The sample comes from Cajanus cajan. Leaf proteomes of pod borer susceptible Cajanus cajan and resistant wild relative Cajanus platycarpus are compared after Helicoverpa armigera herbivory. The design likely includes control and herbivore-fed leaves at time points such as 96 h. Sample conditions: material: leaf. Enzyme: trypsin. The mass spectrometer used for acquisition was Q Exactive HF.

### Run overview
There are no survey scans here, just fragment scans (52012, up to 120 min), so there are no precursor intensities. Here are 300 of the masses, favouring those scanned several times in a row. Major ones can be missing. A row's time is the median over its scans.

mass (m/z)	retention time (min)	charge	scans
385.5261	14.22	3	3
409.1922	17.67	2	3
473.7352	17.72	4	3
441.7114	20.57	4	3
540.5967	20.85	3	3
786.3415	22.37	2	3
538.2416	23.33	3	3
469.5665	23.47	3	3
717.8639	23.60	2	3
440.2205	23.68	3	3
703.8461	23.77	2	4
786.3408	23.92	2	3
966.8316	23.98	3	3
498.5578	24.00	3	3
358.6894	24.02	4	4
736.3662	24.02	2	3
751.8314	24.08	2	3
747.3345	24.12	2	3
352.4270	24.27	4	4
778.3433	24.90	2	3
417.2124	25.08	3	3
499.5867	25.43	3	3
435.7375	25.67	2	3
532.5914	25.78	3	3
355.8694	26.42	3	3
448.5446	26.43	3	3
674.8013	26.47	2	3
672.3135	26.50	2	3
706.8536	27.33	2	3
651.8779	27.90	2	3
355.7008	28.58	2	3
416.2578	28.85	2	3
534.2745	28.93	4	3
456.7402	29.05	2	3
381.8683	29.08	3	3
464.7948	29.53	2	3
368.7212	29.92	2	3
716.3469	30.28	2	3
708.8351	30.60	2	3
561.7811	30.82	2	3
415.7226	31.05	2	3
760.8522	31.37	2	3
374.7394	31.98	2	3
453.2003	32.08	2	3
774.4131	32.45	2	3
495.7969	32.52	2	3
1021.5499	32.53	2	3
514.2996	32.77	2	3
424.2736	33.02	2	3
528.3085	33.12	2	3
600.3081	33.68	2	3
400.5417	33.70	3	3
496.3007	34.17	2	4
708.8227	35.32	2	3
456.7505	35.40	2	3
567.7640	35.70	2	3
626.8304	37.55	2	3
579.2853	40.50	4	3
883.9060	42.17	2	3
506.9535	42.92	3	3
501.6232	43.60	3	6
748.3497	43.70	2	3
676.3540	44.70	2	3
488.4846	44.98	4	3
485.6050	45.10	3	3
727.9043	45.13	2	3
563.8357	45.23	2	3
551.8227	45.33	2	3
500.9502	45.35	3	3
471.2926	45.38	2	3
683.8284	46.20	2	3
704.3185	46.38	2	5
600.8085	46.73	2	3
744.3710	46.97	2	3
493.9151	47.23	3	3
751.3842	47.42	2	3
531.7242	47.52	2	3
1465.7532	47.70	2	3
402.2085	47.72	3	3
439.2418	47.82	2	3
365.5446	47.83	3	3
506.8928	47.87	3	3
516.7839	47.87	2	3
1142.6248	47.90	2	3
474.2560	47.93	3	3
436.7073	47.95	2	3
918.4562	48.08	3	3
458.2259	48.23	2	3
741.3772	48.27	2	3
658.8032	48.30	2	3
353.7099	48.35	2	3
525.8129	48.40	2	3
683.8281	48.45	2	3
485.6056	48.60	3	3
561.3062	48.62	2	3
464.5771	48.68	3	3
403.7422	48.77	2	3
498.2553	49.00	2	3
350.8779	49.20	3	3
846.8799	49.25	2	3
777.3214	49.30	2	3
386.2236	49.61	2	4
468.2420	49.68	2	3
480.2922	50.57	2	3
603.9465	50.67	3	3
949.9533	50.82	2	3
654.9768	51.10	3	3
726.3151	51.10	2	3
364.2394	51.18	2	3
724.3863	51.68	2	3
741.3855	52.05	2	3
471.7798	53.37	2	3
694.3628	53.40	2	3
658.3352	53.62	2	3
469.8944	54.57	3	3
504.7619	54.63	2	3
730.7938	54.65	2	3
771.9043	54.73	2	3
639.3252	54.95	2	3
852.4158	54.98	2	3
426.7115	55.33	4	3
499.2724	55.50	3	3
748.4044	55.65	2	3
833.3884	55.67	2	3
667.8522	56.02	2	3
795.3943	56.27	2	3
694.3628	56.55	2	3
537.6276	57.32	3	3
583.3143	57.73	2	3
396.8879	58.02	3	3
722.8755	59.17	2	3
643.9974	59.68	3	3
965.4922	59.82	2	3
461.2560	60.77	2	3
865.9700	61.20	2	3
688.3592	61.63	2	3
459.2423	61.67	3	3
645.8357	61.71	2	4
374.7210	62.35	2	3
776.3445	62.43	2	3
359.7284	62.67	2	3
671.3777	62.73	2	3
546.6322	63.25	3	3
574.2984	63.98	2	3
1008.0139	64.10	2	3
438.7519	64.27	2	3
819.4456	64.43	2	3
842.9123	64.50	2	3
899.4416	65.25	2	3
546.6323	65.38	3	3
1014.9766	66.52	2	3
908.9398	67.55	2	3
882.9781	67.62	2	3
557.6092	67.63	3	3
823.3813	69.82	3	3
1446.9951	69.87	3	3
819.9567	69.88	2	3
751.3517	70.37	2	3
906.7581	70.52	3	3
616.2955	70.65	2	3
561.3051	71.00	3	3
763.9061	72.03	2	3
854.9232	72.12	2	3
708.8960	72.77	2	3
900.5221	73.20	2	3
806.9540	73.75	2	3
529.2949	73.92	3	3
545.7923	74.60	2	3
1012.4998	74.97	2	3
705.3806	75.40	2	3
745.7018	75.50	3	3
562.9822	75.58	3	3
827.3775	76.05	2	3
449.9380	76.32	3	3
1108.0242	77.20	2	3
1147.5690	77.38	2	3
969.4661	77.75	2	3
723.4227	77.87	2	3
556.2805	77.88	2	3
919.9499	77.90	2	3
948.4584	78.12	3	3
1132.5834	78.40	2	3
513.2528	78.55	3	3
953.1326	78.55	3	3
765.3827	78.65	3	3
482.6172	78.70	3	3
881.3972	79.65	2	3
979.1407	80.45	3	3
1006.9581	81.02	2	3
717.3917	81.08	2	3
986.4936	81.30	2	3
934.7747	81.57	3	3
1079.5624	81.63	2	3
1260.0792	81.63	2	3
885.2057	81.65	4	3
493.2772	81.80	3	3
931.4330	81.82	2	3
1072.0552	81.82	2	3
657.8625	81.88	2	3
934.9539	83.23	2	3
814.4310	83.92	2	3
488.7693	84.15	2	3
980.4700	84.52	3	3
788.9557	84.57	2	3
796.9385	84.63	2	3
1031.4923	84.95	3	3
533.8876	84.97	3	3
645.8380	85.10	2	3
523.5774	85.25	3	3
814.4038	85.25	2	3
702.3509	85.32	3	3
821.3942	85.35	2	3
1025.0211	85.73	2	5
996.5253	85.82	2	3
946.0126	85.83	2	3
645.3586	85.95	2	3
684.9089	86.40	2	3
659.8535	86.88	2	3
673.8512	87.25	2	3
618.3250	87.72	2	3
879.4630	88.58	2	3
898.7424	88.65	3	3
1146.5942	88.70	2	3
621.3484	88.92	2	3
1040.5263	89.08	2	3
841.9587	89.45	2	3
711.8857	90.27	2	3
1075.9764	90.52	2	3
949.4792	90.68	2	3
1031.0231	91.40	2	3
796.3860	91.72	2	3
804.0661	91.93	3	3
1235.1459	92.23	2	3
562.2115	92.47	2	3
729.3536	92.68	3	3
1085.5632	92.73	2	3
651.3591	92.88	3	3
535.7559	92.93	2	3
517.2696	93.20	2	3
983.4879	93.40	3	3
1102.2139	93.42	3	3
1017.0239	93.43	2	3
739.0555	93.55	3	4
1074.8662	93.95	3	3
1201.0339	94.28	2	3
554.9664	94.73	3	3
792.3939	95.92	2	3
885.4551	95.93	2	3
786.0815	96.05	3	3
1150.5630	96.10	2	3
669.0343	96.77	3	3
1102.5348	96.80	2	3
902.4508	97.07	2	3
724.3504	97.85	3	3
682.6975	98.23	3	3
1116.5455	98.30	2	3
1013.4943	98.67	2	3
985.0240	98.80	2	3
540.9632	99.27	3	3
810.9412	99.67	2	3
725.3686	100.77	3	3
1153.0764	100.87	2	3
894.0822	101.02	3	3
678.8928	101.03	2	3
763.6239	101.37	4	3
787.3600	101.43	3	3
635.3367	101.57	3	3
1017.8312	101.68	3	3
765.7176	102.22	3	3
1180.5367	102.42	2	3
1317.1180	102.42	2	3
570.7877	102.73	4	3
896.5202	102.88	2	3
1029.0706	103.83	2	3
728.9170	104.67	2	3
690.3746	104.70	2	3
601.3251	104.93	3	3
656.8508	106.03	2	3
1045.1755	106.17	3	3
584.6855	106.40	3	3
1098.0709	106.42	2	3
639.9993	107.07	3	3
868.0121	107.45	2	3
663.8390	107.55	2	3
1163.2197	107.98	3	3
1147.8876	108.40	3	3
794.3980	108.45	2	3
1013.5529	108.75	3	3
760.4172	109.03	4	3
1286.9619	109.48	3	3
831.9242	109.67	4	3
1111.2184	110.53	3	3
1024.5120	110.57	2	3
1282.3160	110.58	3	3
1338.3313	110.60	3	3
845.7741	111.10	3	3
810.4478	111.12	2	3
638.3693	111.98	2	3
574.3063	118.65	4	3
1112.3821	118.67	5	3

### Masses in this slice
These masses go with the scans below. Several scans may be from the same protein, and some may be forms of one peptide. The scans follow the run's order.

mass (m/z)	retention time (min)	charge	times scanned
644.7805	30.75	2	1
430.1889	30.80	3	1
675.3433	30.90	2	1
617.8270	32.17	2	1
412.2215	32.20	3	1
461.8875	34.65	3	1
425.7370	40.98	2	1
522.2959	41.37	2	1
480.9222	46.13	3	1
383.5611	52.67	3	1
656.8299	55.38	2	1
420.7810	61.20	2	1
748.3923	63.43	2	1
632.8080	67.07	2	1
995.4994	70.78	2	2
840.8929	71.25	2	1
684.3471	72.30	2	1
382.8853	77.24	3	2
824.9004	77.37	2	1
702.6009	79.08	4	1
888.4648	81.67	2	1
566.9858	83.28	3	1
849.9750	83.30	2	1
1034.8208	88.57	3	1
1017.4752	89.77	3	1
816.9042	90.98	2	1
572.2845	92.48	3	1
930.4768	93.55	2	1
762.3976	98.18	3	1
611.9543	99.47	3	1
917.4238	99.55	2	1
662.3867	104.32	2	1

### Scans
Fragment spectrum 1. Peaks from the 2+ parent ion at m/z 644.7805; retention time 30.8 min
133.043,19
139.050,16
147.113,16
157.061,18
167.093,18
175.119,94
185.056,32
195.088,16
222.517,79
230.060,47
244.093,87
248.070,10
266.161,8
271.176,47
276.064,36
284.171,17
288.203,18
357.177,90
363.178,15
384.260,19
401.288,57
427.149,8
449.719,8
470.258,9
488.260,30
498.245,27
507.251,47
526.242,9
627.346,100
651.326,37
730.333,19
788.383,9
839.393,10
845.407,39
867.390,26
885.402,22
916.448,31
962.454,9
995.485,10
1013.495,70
Assignment: C[Carbamidomethyl]DPAGHYFGHK
Certainty: confident, 99%
Alternative assignments: -
Labelled peaks: y9 = 1013.495; y9^2+ = 507.251; y7 = 845.407; y5 = 651.326; b2 = 276.064; y8 = 916.448; y4 = 488.260; a1 = 133.043; y2 = 284.171; y1 = 147.113; PAGH internal = 363.178; a2 = 248.070; y6 = 788.383; PAGHY internal = 526.242; y2-H2O = 266.161

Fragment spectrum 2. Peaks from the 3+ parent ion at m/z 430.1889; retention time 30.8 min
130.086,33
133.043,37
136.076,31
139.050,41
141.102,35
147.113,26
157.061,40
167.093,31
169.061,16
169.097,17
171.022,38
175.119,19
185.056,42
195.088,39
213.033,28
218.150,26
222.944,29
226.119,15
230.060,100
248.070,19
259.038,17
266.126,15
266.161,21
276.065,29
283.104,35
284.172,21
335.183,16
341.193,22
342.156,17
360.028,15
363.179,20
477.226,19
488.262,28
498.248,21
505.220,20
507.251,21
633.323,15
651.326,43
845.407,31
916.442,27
The same neutral mass as scan 1, in a different charge state and at about the same time. Recurring here: that scan's b2, y1, y2, y4, y5, y7, y8 and y9^2+.
Assignment: C[Carbamidomethyl]DPAGHYFGHK
Certainty: confident, 99%
Alternative assignments: -
Labelled peaks: y5 = 651.326; a1 = 133.043; y1-NH3 = 130.086; y7 = 845.407; Y immonium = 136.076; b2 = 276.065; y4 = 488.262; y8 = 916.442; y1 = 147.113; y3 = 341.193; y9^2+ = 507.251; y2 = 284.172; y2-H2O = 266.161; PAGH internal = 363.179; GHYF internal = 505.220; a2 = 248.070; FGH internal = 342.156; AGH internal = 266.126; PAG internal = 226.119

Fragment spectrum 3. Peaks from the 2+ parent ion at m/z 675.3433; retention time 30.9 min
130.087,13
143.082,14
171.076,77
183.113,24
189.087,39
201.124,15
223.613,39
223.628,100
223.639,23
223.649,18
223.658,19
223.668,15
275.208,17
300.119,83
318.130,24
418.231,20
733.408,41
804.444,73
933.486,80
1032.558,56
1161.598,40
Assignment: STEVEASEELKK
Certainty: confident, 99%
Alternative assignments: -
Labelled peaks: b3-H2O = 300.119; y8 = 933.486; b2-H2O = 171.076; y7 = 804.444; y9 = 1032.558; y6 = 733.408; y10 = 1161.598; b2 = 189.087; b3 = 318.130; y2 = 275.208; y1-NH3 = 130.087

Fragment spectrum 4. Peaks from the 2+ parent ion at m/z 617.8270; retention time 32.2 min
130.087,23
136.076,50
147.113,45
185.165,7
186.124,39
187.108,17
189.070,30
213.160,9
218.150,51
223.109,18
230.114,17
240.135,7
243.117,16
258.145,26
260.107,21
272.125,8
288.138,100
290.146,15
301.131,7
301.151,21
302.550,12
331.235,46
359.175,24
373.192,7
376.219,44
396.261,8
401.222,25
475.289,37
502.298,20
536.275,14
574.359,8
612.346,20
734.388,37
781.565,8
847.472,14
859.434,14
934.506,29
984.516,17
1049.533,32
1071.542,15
Assignment: GKDSIC[Carbamidomethyl]VVTQK
Certainty: confident, 99%
Alternative assignments: -
Labelled peaks: y1 = 147.113; y3 = 376.219; b2 = 186.124; y4 = 475.289; y6 = 734.388; y9 = 1049.533; y8 = 934.506; y2-NH3 = 258.145; C[Carbamidomethyl]VV internal = 359.175; y1-NH3 = 130.087; b3 = 301.151; y7 = 847.472; b8 = 859.434; y5 = 574.359; IC[Carbamidomethyl]V internal = 373.192

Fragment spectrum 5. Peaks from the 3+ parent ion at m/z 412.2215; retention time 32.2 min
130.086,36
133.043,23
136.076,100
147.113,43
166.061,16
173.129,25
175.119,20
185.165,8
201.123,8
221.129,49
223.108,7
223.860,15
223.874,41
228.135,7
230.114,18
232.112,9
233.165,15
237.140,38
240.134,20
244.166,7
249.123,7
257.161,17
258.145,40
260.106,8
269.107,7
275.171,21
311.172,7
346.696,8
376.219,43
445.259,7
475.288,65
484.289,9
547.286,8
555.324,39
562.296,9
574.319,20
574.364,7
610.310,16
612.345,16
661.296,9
Same neutral mass as scan 4, at another charge and at about the same time. Recurring here: that scan's y1, y3 and y4.
Assignment: GKDSIC[Carbamidomethyl]VVTQK
Certainty: confident, 99%
Alternative assignments: -
Labelled peaks: y4 = 475.288; y3 = 376.219; y1 = 147.113; y2-NH3 = 258.145; y1-NH3 = 130.086; C(cam) immonium = 133.043; y2 = 275.171; y2-H2O = 257.161; b6 = 661.296

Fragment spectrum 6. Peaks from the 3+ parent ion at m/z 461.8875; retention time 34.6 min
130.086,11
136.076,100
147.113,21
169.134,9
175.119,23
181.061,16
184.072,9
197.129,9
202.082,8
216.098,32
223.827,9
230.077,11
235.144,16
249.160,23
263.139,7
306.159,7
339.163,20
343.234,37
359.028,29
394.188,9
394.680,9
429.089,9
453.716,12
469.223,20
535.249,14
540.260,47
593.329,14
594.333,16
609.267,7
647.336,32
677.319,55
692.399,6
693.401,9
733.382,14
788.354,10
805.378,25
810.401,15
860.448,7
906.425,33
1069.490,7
Assignment: SQVYTQHAYMR
Certainty: confident, 99%
Alternative assignments: -
Labelled peaks: Y immonium = 136.076; y5 = 677.319; y4 = 540.260; y7 = 906.425; b2 = 216.098; y6 = 805.378; y1 = 175.119; y3 = 469.223; y5^2+ = 339.163; VY-CO internal = 235.144; y8^2+ = 535.249; y7^2+ = 453.716; y6-NH3 = 788.354; y6-NH3^2+ = 394.680; y2 = 306.159; y8 = 1069.490; VY internal = 263.139

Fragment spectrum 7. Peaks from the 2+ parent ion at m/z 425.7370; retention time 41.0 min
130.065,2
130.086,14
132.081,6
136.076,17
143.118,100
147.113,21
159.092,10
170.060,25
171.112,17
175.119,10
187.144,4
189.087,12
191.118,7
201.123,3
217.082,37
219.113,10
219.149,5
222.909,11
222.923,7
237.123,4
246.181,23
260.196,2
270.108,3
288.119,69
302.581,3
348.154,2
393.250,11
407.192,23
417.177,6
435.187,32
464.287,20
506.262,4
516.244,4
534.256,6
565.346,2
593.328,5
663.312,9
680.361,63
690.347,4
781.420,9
Assignment: AVSEAFVK
Certainty: confident, 99%
Alternative assignments: -
Labelled peaks: a2 = 143.118; SEA internal = 288.119; y6 = 680.361; SE internal = 217.082; SEAF internal = 435.187; y2 = 246.181; y1 = 147.113; y4 = 464.287; b2 = 171.112; y1-NH3 = 130.086; SE-CO internal = 189.087; y3 = 393.250; AF internal = 219.113; AF-CO internal = 191.118; y5 = 593.328; SEA-H2O internal = 270.108; EAF internal = 348.154

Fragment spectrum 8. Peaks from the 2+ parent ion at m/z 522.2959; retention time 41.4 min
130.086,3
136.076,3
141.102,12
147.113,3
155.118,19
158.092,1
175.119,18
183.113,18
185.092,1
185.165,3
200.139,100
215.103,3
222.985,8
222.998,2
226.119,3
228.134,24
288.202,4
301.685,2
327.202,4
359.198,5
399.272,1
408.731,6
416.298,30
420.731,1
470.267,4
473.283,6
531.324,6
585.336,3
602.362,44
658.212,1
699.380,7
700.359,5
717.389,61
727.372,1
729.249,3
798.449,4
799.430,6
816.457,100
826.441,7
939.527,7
Assignment: NIVDADKLR
Certainty: confident, 99%
Alternative assignments: -
Labelled peaks: y7 = 816.457; a2 = 200.139; y6 = 717.389; y5 = 602.362; y3 = 416.298; b2 = 228.134; y1 = 175.119; y6-H2O = 699.380; y7^2+ = 408.731; y4 = 531.324; y7-NH3 = 799.430; y6^2+ = 359.198; y6-NH3 = 700.359; y2 = 288.202; y7-H2O = 798.449; b3 = 327.202; VD internal = 215.103; y5-NH3 = 585.336; y5^2+ = 301.685; y3-NH3 = 399.272; y1-NH3 = 158.092

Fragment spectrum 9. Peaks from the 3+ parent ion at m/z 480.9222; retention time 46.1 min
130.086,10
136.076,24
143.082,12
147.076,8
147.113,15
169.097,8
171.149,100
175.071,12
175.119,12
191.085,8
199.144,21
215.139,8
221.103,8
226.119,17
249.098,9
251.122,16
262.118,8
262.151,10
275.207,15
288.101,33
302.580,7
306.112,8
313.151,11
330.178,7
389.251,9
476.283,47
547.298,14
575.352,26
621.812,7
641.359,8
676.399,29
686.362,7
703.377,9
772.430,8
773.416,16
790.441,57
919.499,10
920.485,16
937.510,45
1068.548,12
Assignment: VVSSMFNTVSNKK
Certainty: confident, 99%
Alternative assignments: -
Labelled peaks: a2 = 171.149; y7 = 790.441; y4 = 476.283; y8 = 937.510; SSM-H2O internal = 288.101; y6 = 676.399; y5 = 575.352; b2 = 199.144; y8-NH3 = 920.485; y7-NH3 = 773.416; y1 = 147.113; y2 = 275.207; y9 = 1068.548; SS internal = 175.071; y8-H2O = 919.499; y1-NH3 = 130.086; y3 = 389.251; SS-CO internal = 147.076; y7-H2O = 772.430; FN internal = 262.118; SSM internal = 306.112; SNK internal = 330.178; y11^2+ = 621.812

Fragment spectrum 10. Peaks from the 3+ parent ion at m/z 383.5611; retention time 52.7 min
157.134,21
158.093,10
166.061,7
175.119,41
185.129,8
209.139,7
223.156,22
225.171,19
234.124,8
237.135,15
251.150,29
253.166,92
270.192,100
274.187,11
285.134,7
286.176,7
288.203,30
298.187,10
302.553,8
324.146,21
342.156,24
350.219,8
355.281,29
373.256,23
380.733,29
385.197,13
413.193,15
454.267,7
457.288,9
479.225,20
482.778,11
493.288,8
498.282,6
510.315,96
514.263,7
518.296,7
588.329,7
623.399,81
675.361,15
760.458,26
Assignment: LAGFHLHVVR
Certainty: confident, 99%
Alternative assignments: -
Labelled peaks: y4 = 510.315; y5 = 623.399; y1 = 175.119; y6^2+ = 380.733; HL internal = 251.150; y6 = 760.458; GFH internal = 342.156; y3 = 373.256; HL-CO internal = 223.156; a2 = 157.134; HV internal = 237.135; AGFH internal = 413.193; y2 = 274.187; y8^2+ = 482.778; y1-NH3 = 158.093; b2 = 185.129; y4-NH3 = 493.288; LHV internal = 350.219; HV-CO internal = 209.139; FH internal = 285.134; y7^2+ = 454.267; y9^2+ = 518.296

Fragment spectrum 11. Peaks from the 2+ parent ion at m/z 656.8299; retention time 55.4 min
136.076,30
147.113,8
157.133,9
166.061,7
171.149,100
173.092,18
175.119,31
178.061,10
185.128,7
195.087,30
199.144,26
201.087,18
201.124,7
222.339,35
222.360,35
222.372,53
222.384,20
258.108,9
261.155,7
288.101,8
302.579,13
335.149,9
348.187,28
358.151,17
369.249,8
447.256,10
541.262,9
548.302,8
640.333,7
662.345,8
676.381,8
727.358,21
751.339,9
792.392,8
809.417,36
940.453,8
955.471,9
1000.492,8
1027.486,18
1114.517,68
Compared with scan 9, the neutral mass is about 128.10 Da lighter. Shared peaks include that scan's b2 and y1. Moved by the same mass: scan 9's y3 to 261.155 (y2 here), y4 to 348.187 (y3 here), y5 to 447.256 (y4 here), y6 to 548.302 (y5 here), y7 to 662.345 (y6 here).
Assignment: VVSSMFNTVSNK
Certainty: confident, 99%
Alternative assignments: -
Labelled peaks: a2 = 171.149; y10 = 1114.517; y7 = 809.417; y3 = 348.187; b2 = 199.144; y9 = 1027.486; y4 = 447.256; y8 = 940.453; y1 = 147.113; y5 = 548.302; y6 = 662.345; y7-NH3 = 792.392; y2 = 261.155; TV internal = 201.124

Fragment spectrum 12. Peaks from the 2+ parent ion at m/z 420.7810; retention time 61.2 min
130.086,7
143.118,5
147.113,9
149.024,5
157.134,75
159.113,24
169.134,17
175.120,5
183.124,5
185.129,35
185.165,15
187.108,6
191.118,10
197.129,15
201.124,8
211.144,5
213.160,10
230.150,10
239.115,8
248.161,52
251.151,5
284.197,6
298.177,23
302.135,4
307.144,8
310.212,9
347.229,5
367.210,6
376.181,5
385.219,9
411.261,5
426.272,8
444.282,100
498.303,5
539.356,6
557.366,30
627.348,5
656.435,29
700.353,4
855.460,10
Assignment: ALVLPVTK
Certainty: confident, 99%
Alternative assignments: -
Labelled peaks: y4 = 444.282; a2 = 157.134; y2 = 248.161; b2 = 185.129; y5 = 557.366; y6 = 656.435; PVT internal = 298.177; PV-CO internal = 169.134; LV-CO internal = 185.165; PV internal = 197.129; y2-H2O = 230.150; LV internal = 213.160; VLP internal = 310.212; y1 = 147.113; VT internal = 201.124; y4-H2O = 426.272; y1-NH3 = 130.086; y5-H2O = 539.356; b3 = 284.197; y3 = 347.229; LP internal = 211.144; LPVT internal = 411.261

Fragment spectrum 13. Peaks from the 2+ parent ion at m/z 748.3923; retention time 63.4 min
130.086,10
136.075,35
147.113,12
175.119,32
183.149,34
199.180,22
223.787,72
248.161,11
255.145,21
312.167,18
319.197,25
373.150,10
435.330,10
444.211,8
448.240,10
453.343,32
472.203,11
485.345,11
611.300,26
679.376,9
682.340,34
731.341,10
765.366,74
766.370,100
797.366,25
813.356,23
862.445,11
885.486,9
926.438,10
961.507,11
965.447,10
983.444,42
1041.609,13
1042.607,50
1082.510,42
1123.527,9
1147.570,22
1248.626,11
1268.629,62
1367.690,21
Assignment: KVSVVWDAYEATK
Certainty: confident, 99%
Alternative assignments: -
Labelled peaks: y11 = 1268.629; y9 = 1082.510; y8 = 983.444; Y immonium = 136.075; y6 = 682.340; y5 = 611.300; y7 = 797.366; y3 = 319.197; y12 = 1367.690; y1 = 147.113; b11 = 1248.626; y2 = 248.161; WDA internal = 373.150; y8-H2O = 965.447; y1-NH3 = 130.086; y4 = 448.240; b8 = 885.486

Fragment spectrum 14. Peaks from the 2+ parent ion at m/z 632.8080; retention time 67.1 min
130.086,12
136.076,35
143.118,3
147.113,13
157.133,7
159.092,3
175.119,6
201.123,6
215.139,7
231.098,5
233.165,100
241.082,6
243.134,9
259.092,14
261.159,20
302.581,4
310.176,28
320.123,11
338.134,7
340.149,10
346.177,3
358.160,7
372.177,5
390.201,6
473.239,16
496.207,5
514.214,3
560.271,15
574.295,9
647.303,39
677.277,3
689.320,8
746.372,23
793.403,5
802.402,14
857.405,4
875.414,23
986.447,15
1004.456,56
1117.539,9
Assignment: FLEEVSSYYK
Certainty: confident, 99%
Alternative assignments: -
Labelled peaks: a2 = 233.165; y8 = 1004.456; y5 = 647.303; Y immonium = 136.076; y2 = 310.176; y7 = 875.414; y6 = 746.372; b2 = 261.159; y3 = 473.239; y4 = 560.271; y8-H2O = 986.447; EE internal = 259.092; y1 = 147.113; y1-NH3 = 130.086; SSY-H2O internal = 320.123; EEV-H2O internal = 340.149; y9 = 1117.539; LE internal = 243.134; LE-CO internal = 215.139; EEV internal = 358.160; SSY internal = 338.134; EE-H2O internal = 241.082; b3 = 390.201; LEE internal = 372.177; EE-CO internal = 231.098; y7-H2O = 857.405

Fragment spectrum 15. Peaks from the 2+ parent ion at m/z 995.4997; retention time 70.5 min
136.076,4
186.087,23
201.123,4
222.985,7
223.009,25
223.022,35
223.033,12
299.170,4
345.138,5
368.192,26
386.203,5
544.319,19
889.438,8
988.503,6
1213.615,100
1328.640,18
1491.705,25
Assignment: ANLSIYDPQVTEDQIQR
Certainty: confident, 99%
Alternative assignments: -
Labelled peaks: y10 = 1213.615; b4-H2O = 368.192; y12 = 1491.705; b2 = 186.087; y4 = 544.319; y11 = 1328.640; y7 = 889.438; y8 = 988.503; b4 = 386.203; b3 = 299.170; Y immonium = 136.076; LS internal = 201.123

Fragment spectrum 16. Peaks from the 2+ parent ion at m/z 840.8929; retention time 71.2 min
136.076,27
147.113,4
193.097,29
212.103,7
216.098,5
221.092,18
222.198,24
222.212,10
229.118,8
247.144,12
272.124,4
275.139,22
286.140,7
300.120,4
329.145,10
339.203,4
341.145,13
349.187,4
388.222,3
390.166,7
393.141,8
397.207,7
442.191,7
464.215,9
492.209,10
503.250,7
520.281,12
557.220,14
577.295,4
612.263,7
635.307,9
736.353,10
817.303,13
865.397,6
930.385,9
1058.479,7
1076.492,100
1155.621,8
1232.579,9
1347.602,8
Assignment: GYIDGVPNETDMELK
Certainty: confident, 99%
Alternative assignments: -
Labelled peaks: y9 = 1076.492; a2 = 193.097; Y immonium = 136.076; b2 = 221.092; PNETD internal = 557.220; PNE internal = 341.145; y4 = 520.281; y6 = 736.353; y11 = 1232.579; y5 = 635.307; y12 = 1347.602; ID internal = 229.118; PNET internal = 442.191; IDG internal = 286.140; PN internal = 212.103; y4-NH3 = 503.250; y9-H2O = 1058.479; y7 = 865.397; y1 = 147.113; DGV internal = 272.124

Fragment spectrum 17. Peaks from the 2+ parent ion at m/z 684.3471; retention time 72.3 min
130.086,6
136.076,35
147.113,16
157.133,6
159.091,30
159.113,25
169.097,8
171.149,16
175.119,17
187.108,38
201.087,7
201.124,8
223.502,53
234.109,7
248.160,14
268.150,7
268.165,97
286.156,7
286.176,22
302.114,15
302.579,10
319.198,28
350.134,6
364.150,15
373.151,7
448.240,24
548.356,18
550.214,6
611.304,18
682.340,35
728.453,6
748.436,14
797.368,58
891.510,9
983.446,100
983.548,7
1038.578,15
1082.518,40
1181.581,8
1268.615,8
Compared with scan 13, the neutral mass is about 128.09 Da lighter. The peaks in common include scan 13's y3, y4, y5, y6, y7, y8, y9 and y11.
Assignment: VSVVWDAYEATK
Certainty: confident, 99%
Alternative assignments: -
Labelled peaks: y8 = 983.446; b3-H2O = 268.165; y7 = 797.368; y9 = 1082.518; b2 = 187.108; y6 = 682.340; Y immonium = 136.076; W immonium = 159.091; y3 = 319.198; a2 = 159.113; y4 = 448.240; b3 = 286.176; y5 = 611.304; y1 = 147.113; AYE internal = 364.150; WD internal = 302.114; y2 = 248.160; b2-H2O = 169.097; y10 = 1181.581; y11 = 1268.615; VW internal = 286.156; WDA internal = 373.151; EA internal = 201.087; y1-NH3 = 130.086; DAY internal = 350.134

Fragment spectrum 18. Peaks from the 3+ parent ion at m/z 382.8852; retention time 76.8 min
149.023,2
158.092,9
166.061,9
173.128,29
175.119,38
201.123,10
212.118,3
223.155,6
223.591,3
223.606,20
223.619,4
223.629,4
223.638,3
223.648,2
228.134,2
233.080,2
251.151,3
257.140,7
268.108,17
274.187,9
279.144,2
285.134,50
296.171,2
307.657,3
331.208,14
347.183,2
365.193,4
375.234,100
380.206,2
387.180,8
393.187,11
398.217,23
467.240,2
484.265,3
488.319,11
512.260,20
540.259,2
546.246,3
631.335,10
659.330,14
Assignment: none found

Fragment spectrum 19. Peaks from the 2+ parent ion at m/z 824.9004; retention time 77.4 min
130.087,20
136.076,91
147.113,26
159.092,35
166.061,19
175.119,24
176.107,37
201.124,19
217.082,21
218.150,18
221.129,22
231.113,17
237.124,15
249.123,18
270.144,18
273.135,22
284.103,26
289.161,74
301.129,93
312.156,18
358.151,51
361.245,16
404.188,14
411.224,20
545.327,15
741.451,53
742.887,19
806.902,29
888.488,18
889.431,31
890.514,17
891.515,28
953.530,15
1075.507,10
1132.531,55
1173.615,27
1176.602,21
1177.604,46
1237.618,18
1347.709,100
Assignment: FTYGYEM[Oxidation]PVDVLAK
Certainty: confident, 99%
Alternative assignments: -
Labelled peaks: Y immonium = 136.076; y7 = 741.451; y11-CH4SO = 1173.615; y1 = 147.113; a2 = 221.129; y1-NH3 = 130.087; PVDV internal = 411.224; y2-NH3 = 201.124; b2 = 249.123; y2 = 218.150; PVD internal = 312.156; y8 = 888.488; y11 = 1237.618; b2-H2O = 231.113; y9-CH4SO = 953.530; y5 = 545.327
Probable co-eluting peptide: YHGIGNDFILIDNR, charge 2, m/z 823.92; its peaks: y1 = 175.119; y2 = 289.161; b2 = 301.129; b3 = 358.151; y3 = 404.188; y7 = 890.514; y10 = 1176.602

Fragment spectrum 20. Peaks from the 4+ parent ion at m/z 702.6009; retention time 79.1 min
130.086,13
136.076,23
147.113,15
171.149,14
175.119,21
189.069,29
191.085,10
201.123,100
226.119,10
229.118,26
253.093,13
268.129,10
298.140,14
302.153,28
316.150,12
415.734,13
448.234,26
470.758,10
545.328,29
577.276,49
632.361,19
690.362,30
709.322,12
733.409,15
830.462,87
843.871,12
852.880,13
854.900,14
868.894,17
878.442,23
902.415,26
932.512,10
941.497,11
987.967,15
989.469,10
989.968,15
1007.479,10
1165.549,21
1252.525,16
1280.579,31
Assignment: DLSMNKFDWDHPIHLQPTSPTTVK
Certainty: fairly confident, 90%
Alternative assignments: -
Labelled peaks: a2 = 201.123; y8 = 830.462; KFDW internal = 577.276; y5 = 545.328; b2 = 229.118; y6 = 632.361; b14^2+ = 868.894; b10 = 1252.525; y1 = 147.113; y7 = 733.409; b16^2+ iso1 = 989.968; b3-H2O = 298.140; y8^2+ = 415.734; DH internal = 253.093; y1-NH3 = 130.086; b3 = 316.150; y9-NH3 = 941.497; b16^2+ = 989.469; QP internal = 226.119; y9-H2O^2+ = 470.758

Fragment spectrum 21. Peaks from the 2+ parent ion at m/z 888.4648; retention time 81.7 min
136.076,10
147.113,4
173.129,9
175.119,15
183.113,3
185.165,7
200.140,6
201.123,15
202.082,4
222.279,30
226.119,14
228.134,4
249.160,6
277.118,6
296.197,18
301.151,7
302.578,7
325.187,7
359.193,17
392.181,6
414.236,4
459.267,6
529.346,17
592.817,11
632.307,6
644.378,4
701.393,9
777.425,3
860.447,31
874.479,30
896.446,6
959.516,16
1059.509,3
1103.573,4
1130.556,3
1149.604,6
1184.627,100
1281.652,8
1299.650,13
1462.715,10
Assignment: LSIYDPQVSEDQILR
Certainty: confident, 99%
Alternative assignments: -
Labelled peaks: y10 = 1184.627; y7 = 860.447; b3-H2O = 296.197; y4 = 529.346; y8 = 959.516; b2 = 201.123; y1 = 175.119; PQ internal = 226.119; y11 = 1299.650; y10^2+ = 592.817; y12 = 1462.715; Y immonium = 136.076; a2 = 173.129; y11-H2O = 1281.652; PQV internal = 325.187; QV-CO internal = 200.140; IYD internal = 392.181; y5 = 644.378; QV internal = 228.134; b2-H2O = 183.113

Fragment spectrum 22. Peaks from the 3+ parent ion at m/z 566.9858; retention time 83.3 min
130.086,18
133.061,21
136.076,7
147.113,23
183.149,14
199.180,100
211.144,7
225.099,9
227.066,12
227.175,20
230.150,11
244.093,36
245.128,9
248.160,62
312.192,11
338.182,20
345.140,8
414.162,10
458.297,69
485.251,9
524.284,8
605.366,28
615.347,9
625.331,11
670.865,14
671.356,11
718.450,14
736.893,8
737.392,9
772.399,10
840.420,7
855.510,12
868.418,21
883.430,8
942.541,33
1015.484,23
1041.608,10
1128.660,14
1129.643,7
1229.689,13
Assignment: LLDQTSVSHLFPITK
Certainty: confident, 99%
Alternative assignments: -
Labelled peaks: a2 = 199.180; y4 = 458.297; y2 = 248.160; DQ internal = 244.093; y8 = 942.541; y5 = 605.366; y1 = 147.113; b2 = 227.175; SHL internal = 338.182; y1-NH3 = 130.086; PI-CO internal = 183.149; y6 = 718.450; y12-NH3^2+ = 670.865; y11 = 1229.689; y7 = 855.510; y2-H2O = 230.150; PIT internal = 312.192; y9 = 1041.608; y11^2+ = 615.347; SHLF internal = 485.251; SH internal = 225.099; y13^2+ iso1 = 737.392; FP internal = 245.128; DQT internal = 345.140; y13^2+ = 736.893; PI internal = 211.144

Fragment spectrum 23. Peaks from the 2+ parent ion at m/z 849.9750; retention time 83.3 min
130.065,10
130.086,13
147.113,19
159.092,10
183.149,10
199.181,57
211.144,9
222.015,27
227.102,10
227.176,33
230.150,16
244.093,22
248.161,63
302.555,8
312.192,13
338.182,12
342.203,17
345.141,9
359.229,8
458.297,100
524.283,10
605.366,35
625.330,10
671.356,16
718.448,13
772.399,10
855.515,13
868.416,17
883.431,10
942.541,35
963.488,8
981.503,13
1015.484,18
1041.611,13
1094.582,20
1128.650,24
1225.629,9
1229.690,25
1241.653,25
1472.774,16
The same neutral mass as scan 22, in a different charge state and at about the same time. The peaks in common include that scan's y2, y4, y5, y6, y7, y8, y9 and y11.
Assignment: LLDQTSVSHLFPITK
Certainty: confident, 99%
Alternative assignments: -
Labelled peaks: y4 = 458.297; y2 = 248.161; a2 = 199.181; y5 = 605.366; y8 = 942.541; b2 = 227.176; y11 = 1229.690; b11 = 1241.653; y10 = 1128.650; DQ internal = 244.093; b10 = 1094.582; y1 = 147.113; b3 = 342.203; y2-H2O = 230.150; y13 = 1472.774; y6 = 718.448; y9 = 1041.611; y7 = 855.515; PIT internal = 312.192; y1-NH3 = 130.086; b9 = 981.503; SHL internal = 338.182; PI-CO internal = 183.149; PI internal = 211.144; DQT internal = 345.141; b9-H2O = 963.488

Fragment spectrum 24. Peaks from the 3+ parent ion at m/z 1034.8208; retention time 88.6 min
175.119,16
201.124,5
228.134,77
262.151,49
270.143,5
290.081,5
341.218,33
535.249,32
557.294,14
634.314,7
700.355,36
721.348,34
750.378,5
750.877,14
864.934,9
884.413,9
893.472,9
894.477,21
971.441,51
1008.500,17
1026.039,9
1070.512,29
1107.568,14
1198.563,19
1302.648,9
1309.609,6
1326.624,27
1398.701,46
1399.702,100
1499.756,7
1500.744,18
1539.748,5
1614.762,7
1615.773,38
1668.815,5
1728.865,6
Assignment: ISSVNAMSALC[Carbamidomethyl]EATGANVQQVSYSVGTDSR
Certainty: fairly confident, 90%
Alternative assignments: -
Labelled peaks: y9 = 971.441; y2 = 262.151; y7 = 721.348; y5 = 535.249; y10 = 1070.512; y12 = 1326.624; y11 = 1198.563; y1 = 175.119; y8 = 884.413; y6 = 634.314; y12-NH3 = 1309.609; b3-H2O = 270.143; y14 = 1539.748; b2 = 201.124
Probable co-eluting peptide: INIIDTPGHVDFTLEVER, charge 2, m/z 1034.54; its peaks: b2 = 228.134; b3 = 341.218; y7 = 893.472; y8 = 1008.500; y9 = 1107.568; y12 = 1398.701; y13 = 1499.756

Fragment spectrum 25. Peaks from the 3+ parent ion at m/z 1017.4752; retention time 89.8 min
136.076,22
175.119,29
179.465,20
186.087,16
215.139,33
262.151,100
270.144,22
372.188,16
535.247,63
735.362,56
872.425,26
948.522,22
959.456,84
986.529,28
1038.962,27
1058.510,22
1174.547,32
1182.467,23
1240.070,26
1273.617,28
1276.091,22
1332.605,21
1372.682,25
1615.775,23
Assignment: ISSVNAMSALC[Carbamidomethyl]EATGADVSQVSHSIGTDSR
Certainty: fairly confident, 90%
Alternative assignments: -
Labelled peaks: y2 = 262.151; y9 = 959.456; y5 = 535.247; y7 = 735.362; y23^2+ = 1174.547; y1 = 175.119; y12 = 1273.617; y20^2+ = 1038.962; y24^2+ = 1240.070; y8 = 872.425; y13 = 1372.682; y16 = 1615.775; b3-H2O = 270.144; y26^2+ = 1332.605; SVNA internal = 372.188; NA internal = 186.087

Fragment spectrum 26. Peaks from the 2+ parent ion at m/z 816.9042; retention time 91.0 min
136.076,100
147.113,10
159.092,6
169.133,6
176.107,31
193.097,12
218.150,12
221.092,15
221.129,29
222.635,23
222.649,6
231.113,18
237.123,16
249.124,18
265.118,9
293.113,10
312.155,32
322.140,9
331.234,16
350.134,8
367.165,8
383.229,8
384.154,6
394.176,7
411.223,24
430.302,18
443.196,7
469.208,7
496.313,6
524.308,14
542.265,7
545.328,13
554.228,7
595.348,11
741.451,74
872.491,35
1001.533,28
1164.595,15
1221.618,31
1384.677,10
Compared with scan 19, this peptide measures about 15.99 Da lighter. Recurring here: scan 19's b2, y1, y2, y5 and y7. Moved by the same mass: scan 19's y8 to 872.491, y11 to 1221.618.
Assignment: FTYGYEMPVDVLAK
Certainty: confident, 99%
Alternative assignments: -
Labelled peaks: Y immonium = 136.076; y7 = 741.451; y8 = 872.491; PVD internal = 312.155; y11 = 1221.618; a2 = 221.129; y9 = 1001.533; PVDV internal = 411.223; y4 = 430.302; b2-H2O = 231.113; b2 = 249.124; TY-CO internal = 237.123; y3 = 331.234; YG internal = 221.092; y10 = 1164.595; PVDVL internal = 524.308; y5 = 545.328; y2 = 218.150; YG-CO internal = 193.097; PVDVLA internal = 595.348; YE internal = 293.113; y12 = 1384.677; y1 = 147.113; TYG internal = 322.140; TY internal = 265.118; GYE internal = 350.134; b3-H2O = 394.176; b4 = 469.208; MPVD internal = 443.196; YGY internal = 384.154

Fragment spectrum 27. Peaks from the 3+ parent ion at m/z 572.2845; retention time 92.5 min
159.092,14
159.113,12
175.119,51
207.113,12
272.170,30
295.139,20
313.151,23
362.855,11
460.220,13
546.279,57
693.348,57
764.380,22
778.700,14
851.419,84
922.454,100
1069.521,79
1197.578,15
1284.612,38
Assignment: VSFPSQFASAFSFHR
Certainty: confident, 99%
Alternative assignments: -
Labelled peaks: y8 = 922.454; y7 = 851.419; y9 = 1069.521; y5 = 693.348; y4 = 546.279; y1 = 175.119; y11 = 1284.612; PSQ internal = 313.151; y6 = 764.380; PSQ-H2O internal = 295.139; y10 = 1197.578; FPSQ internal = 460.220; a2 = 159.113

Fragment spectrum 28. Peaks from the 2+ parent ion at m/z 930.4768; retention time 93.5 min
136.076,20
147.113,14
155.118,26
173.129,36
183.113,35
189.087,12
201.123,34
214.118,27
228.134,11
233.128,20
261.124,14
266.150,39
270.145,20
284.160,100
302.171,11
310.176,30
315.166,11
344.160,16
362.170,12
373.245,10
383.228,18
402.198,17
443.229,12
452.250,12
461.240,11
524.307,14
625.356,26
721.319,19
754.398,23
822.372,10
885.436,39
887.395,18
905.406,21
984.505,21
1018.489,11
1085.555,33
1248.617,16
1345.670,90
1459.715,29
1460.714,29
Assignment: ISTVNPYTVMETTIYK
Certainty: confident, 99%
Alternative assignments: -
Labelled peaks: b3-H2O = 284.160; y11 = 1345.670; y7 = 885.436; a2 = 173.129; b2-H2O = 183.113; b2 = 201.123; y9 = 1085.555; y2 = 310.176; y12 iso1 = 1460.714; y12 = 1459.715; VN internal = 214.118; y5 = 625.356; y6 = 754.398; y8 = 984.505; Y immonium = 136.076; PY-CO internal = 233.128; PYTVME internal = 721.319; b4-H2O = 383.228; STVN internal = 402.198; PYT-H2O internal = 344.160; y10 = 1248.617; y1 = 147.113; PY internal = 261.124; y4 = 524.307; PYT internal = 362.170; ST internal = 189.087; PYTV internal = 461.240; TVN internal = 315.166; b3 = 302.171

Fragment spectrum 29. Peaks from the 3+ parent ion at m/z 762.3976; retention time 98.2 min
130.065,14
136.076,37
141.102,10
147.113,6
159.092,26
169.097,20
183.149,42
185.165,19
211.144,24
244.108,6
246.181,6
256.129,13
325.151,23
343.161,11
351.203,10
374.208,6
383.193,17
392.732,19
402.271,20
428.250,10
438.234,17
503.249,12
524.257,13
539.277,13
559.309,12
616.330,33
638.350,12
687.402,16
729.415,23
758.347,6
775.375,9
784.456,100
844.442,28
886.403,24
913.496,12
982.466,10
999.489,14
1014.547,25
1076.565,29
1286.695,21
Assignment: IAAWNSDQLPIYEPGLDGVVK
Certainty: confident, 99%
Alternative assignments: -
Labelled peaks: y8 = 784.456; LP-CO internal = 183.149; Y immonium = 136.076; y10 = 1076.565; W immonium = 159.092; LP internal = 211.144; b8 = 886.403; y12 = 1286.695; y4 = 402.271; y8^2+ = 392.732; PGLD internal = 383.193; y7 = 687.402; b9 = 999.489; PIYE internal = 503.249; y9 = 913.496; GLDG internal = 343.161; b9-NH3 = 982.466; b7 = 758.347; PIY internal = 374.208; y1 = 147.113; y2 = 246.181

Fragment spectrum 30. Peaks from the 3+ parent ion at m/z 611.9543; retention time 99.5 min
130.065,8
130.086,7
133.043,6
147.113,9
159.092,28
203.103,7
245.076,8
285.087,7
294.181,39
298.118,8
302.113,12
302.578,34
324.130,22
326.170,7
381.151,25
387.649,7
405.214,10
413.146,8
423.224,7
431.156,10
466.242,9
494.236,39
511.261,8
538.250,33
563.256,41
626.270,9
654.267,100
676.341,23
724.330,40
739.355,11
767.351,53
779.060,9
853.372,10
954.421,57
Assignment: DAHGLC[Carbamidomethyl]ILTEWDEFK
Certainty: confident, 99%
Alternative assignments: -
Labelled peaks: b6 = 654.267; y7 = 954.421; b7 = 767.351; y5 = 724.330; b5 = 494.236; y2 = 294.181; y4 = 538.250; W immonium = 159.092; b4 = 381.151; b3 = 324.130; WD internal = 302.113; a7 = 739.355; y3-H2O = 405.214; EWD internal = 431.156; y6 = 853.372; y1 = 147.113; a5 = 466.242; a6 = 626.270; DE internal = 245.076; EWD-H2O internal = 413.146; y3 = 423.224; y1-NH3 = 130.086; C(cam) immonium = 133.043

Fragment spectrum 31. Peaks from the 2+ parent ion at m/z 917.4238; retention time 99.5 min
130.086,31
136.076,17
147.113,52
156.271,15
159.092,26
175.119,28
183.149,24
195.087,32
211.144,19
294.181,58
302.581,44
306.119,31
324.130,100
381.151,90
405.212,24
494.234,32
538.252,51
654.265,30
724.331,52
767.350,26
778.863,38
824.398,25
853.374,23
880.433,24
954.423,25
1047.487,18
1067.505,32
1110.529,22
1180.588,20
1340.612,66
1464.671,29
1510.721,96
The same neutral mass as scan 30, in a different charge state and at about the same time. Recurring here: scan 30's b6, b7, y1, y2, y4, y5, y6 and y7.
Assignment: DAHGLC[Carbamidomethyl]ILTEWDEFK
Certainty: confident, 99%
Alternative assignments: -
Labelled peaks: b3 = 324.130; y12 = 1510.721; b4 = 381.151; y10 = 1340.612; y2 = 294.181; y5 = 724.331; y1 = 147.113; y4 = 538.252; y8 = 1067.505; b5 = 494.234; HG internal = 195.087; b3-H2O = 306.119; y1-NH3 = 130.086; b6 = 654.265; b7 = 767.350; W immonium = 159.092; y7 = 954.423; y13^2+ = 824.398; b8 = 880.433; y3-H2O = 405.212; y6 = 853.374; b10 = 1110.529; y9 = 1180.588

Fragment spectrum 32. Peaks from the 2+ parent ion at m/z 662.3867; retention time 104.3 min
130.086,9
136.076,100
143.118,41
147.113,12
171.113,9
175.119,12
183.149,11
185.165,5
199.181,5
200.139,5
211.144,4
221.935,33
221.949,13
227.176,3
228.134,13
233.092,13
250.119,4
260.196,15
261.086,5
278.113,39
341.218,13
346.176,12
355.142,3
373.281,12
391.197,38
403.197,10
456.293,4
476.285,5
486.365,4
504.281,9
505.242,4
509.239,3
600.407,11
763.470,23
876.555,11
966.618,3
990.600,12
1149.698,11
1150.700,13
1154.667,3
Assignment: GIYNIYNLIIK
Certainty: confident, 99%
Alternative assignments: -
Labelled peaks: Y immonium = 136.076; a2 = 143.118; YN internal = 278.113; IYN internal = 391.197; y6 = 763.470; y2 = 260.196; NLI internal = 341.218; NI internal = 228.134; y8 = 990.600; y1 = 147.113; y3 = 373.281; y5 = 600.407; y7 = 876.555; y1-NH3 = 130.086; b2 = 171.113; IYNI internal = 504.281; LI-CO internal = 199.181; NI-CO internal = 200.139; NIYN internal = 505.242; y4 = 486.365; YN-CO internal = 250.119; LI internal = 227.176

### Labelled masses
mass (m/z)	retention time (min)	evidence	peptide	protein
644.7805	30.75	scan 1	C[Carbamidomethyl]DPAGHYFGHK	Proteasome subunit alpha type (A0A151TPD2)
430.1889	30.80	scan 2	C[Carbamidomethyl]DPAGHYFGHK	Proteasome subunit alpha type (A0A151TPD2)
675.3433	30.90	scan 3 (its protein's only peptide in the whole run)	STEVEASEELKK	Uncharacterized protein (A0A151SGJ2) (rests on one peptide)
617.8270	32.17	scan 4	GKDSIC[Carbamidomethyl]VVTQK	Proteasome subunit alpha type (A0A151TPD2)
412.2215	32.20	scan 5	GKDSIC[Carbamidomethyl]VVTQK	Proteasome subunit alpha type (A0A151TPD2)
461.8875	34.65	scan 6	SQVYTQHAYMR	Proteasome subunit alpha type (A0A151TPD2)
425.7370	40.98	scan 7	AVSEAFVK	Basic 7S globulin (A0A151U5Z8)
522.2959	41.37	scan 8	NIVDADKLR	UDP-glucose 6-dehydrogenase (A0A151TCG2)
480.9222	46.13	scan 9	VVSSMFNTVSNKK	UDP-glucose 6-dehydrogenase (A0A151TCG2)
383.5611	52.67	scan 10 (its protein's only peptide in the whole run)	LAGFHLHVVR	Biotin carboxyl carrier protein of acetyl-CoA carboxylase (A0A151SXV0) (rests on one peptide)
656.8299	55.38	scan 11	VVSSMFNTVSNK	UDP-glucose 6-dehydrogenase (A0A151TCG2)
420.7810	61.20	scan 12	ALVLPVTK	Basic 7S globulin (A0A151U5Z8)
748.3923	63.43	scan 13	KVSVVWDAYEATK	UDP-glucose 6-dehydrogenase (A0A151TCG2)
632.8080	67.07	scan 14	FLEEVSSYYK	NADP-dependent oxidoreductase P2 (A0A151TDH3)
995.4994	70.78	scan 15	ANLSIYDPQVTEDQIQR	UDP-glucose 6-dehydrogenase (A0A151TCG2)
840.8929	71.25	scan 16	GYIDGVPNETDMELK	NADP-dependent oxidoreductase P2 (A0A151TDH3)
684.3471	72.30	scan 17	VSVVWDAYEATK	UDP-glucose 6-dehydrogenase (A0A151TCG2)
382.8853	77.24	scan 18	no label	-
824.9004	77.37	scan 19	FTYGYEM[Oxidation]PVDVLAK	Proteasome subunit alpha type (A0A151TPD2)
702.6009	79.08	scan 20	DLSMNKFDWDHPIHLQPTSPTTVK	UDP-glucose 6-dehydrogenase (A0A151TCG2)
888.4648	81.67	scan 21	LSIYDPQVSEDQILR	a variant or close relative of UDP-glucose 6-dehydrogenase (A0A151TCG2)
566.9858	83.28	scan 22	LLDQTSVSHLFPITK	Proteasome subunit alpha type (A0A151TPD2)
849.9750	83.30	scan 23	LLDQTSVSHLFPITK	Proteasome subunit alpha type (A0A151TPD2)
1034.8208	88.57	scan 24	ISSVNAMSALC[Carbamidomethyl]EATGANVQQVSYSVGTDSR	UDP-glucose 6-dehydrogenase (A0A151TCG2)
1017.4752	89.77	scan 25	ISSVNAMSALC[Carbamidomethyl]EATGADVSQVSHSIGTDSR	a variant or close relative of UDP-glucose 6-dehydrogenase (A0A151TCG2)
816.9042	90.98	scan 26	FTYGYEMPVDVLAK	Proteasome subunit alpha type (A0A151TPD2)
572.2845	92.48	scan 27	VSFPSQFASAFSFHR	Basic 7S globulin (A0A151U5Z8)
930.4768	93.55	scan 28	ISTVNPYTVMETTIYK	Basic 7S globulin (A0A151U5Z8)
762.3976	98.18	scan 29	IAAWNSDQLPIYEPGLDGVVK	UDP-glucose 6-dehydrogenase (A0A151TCG2)
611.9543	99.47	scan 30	DAHGLC[Carbamidomethyl]ILTEWDEFK	UDP-glucose 6-dehydrogenase (A0A151TCG2)
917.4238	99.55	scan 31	DAHGLC[Carbamidomethyl]ILTEWDEFK	UDP-glucose 6-dehydrogenase (A0A151TCG2)
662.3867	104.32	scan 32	GIYNIYNLIIK	NADP-dependent oxidoreductase P2 (A0A151TDH3)

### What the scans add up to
- Scans 1, 2, 4, 5, 6, 19, 22, 23 and 26: 5 peptides of Proteasome subunit alpha type (KK1_022574, A0A151TPD2). These scans cover residues 44-54, 60-74, 103-116, 122-132 and 154-164 of its 246 residues.
- Scans 7, 12, 27 and 28: 4 peptides of Basic 7S globulin (KK1_007338, A0A151U5Z8). These scans cover residues 34-41, 180-194 and 285-308 of its 439 residues.
- Scans 8, 9, 11, 13, 15, 17, 20, 21, 24, 25, 29, 30 and 31: 12 peptides of UDP-glucose 6-dehydrogenase (KK1_019333, A0A151TCG2) or of its close relatives.
- Scans 14, 16 and 32: 3 peptides of NADP-dependent oxidoreductase P2 (KK1_019703, A0A151TDH3). These scans cover residues 14-28, 267-277 and 296-305 of its 345 residues.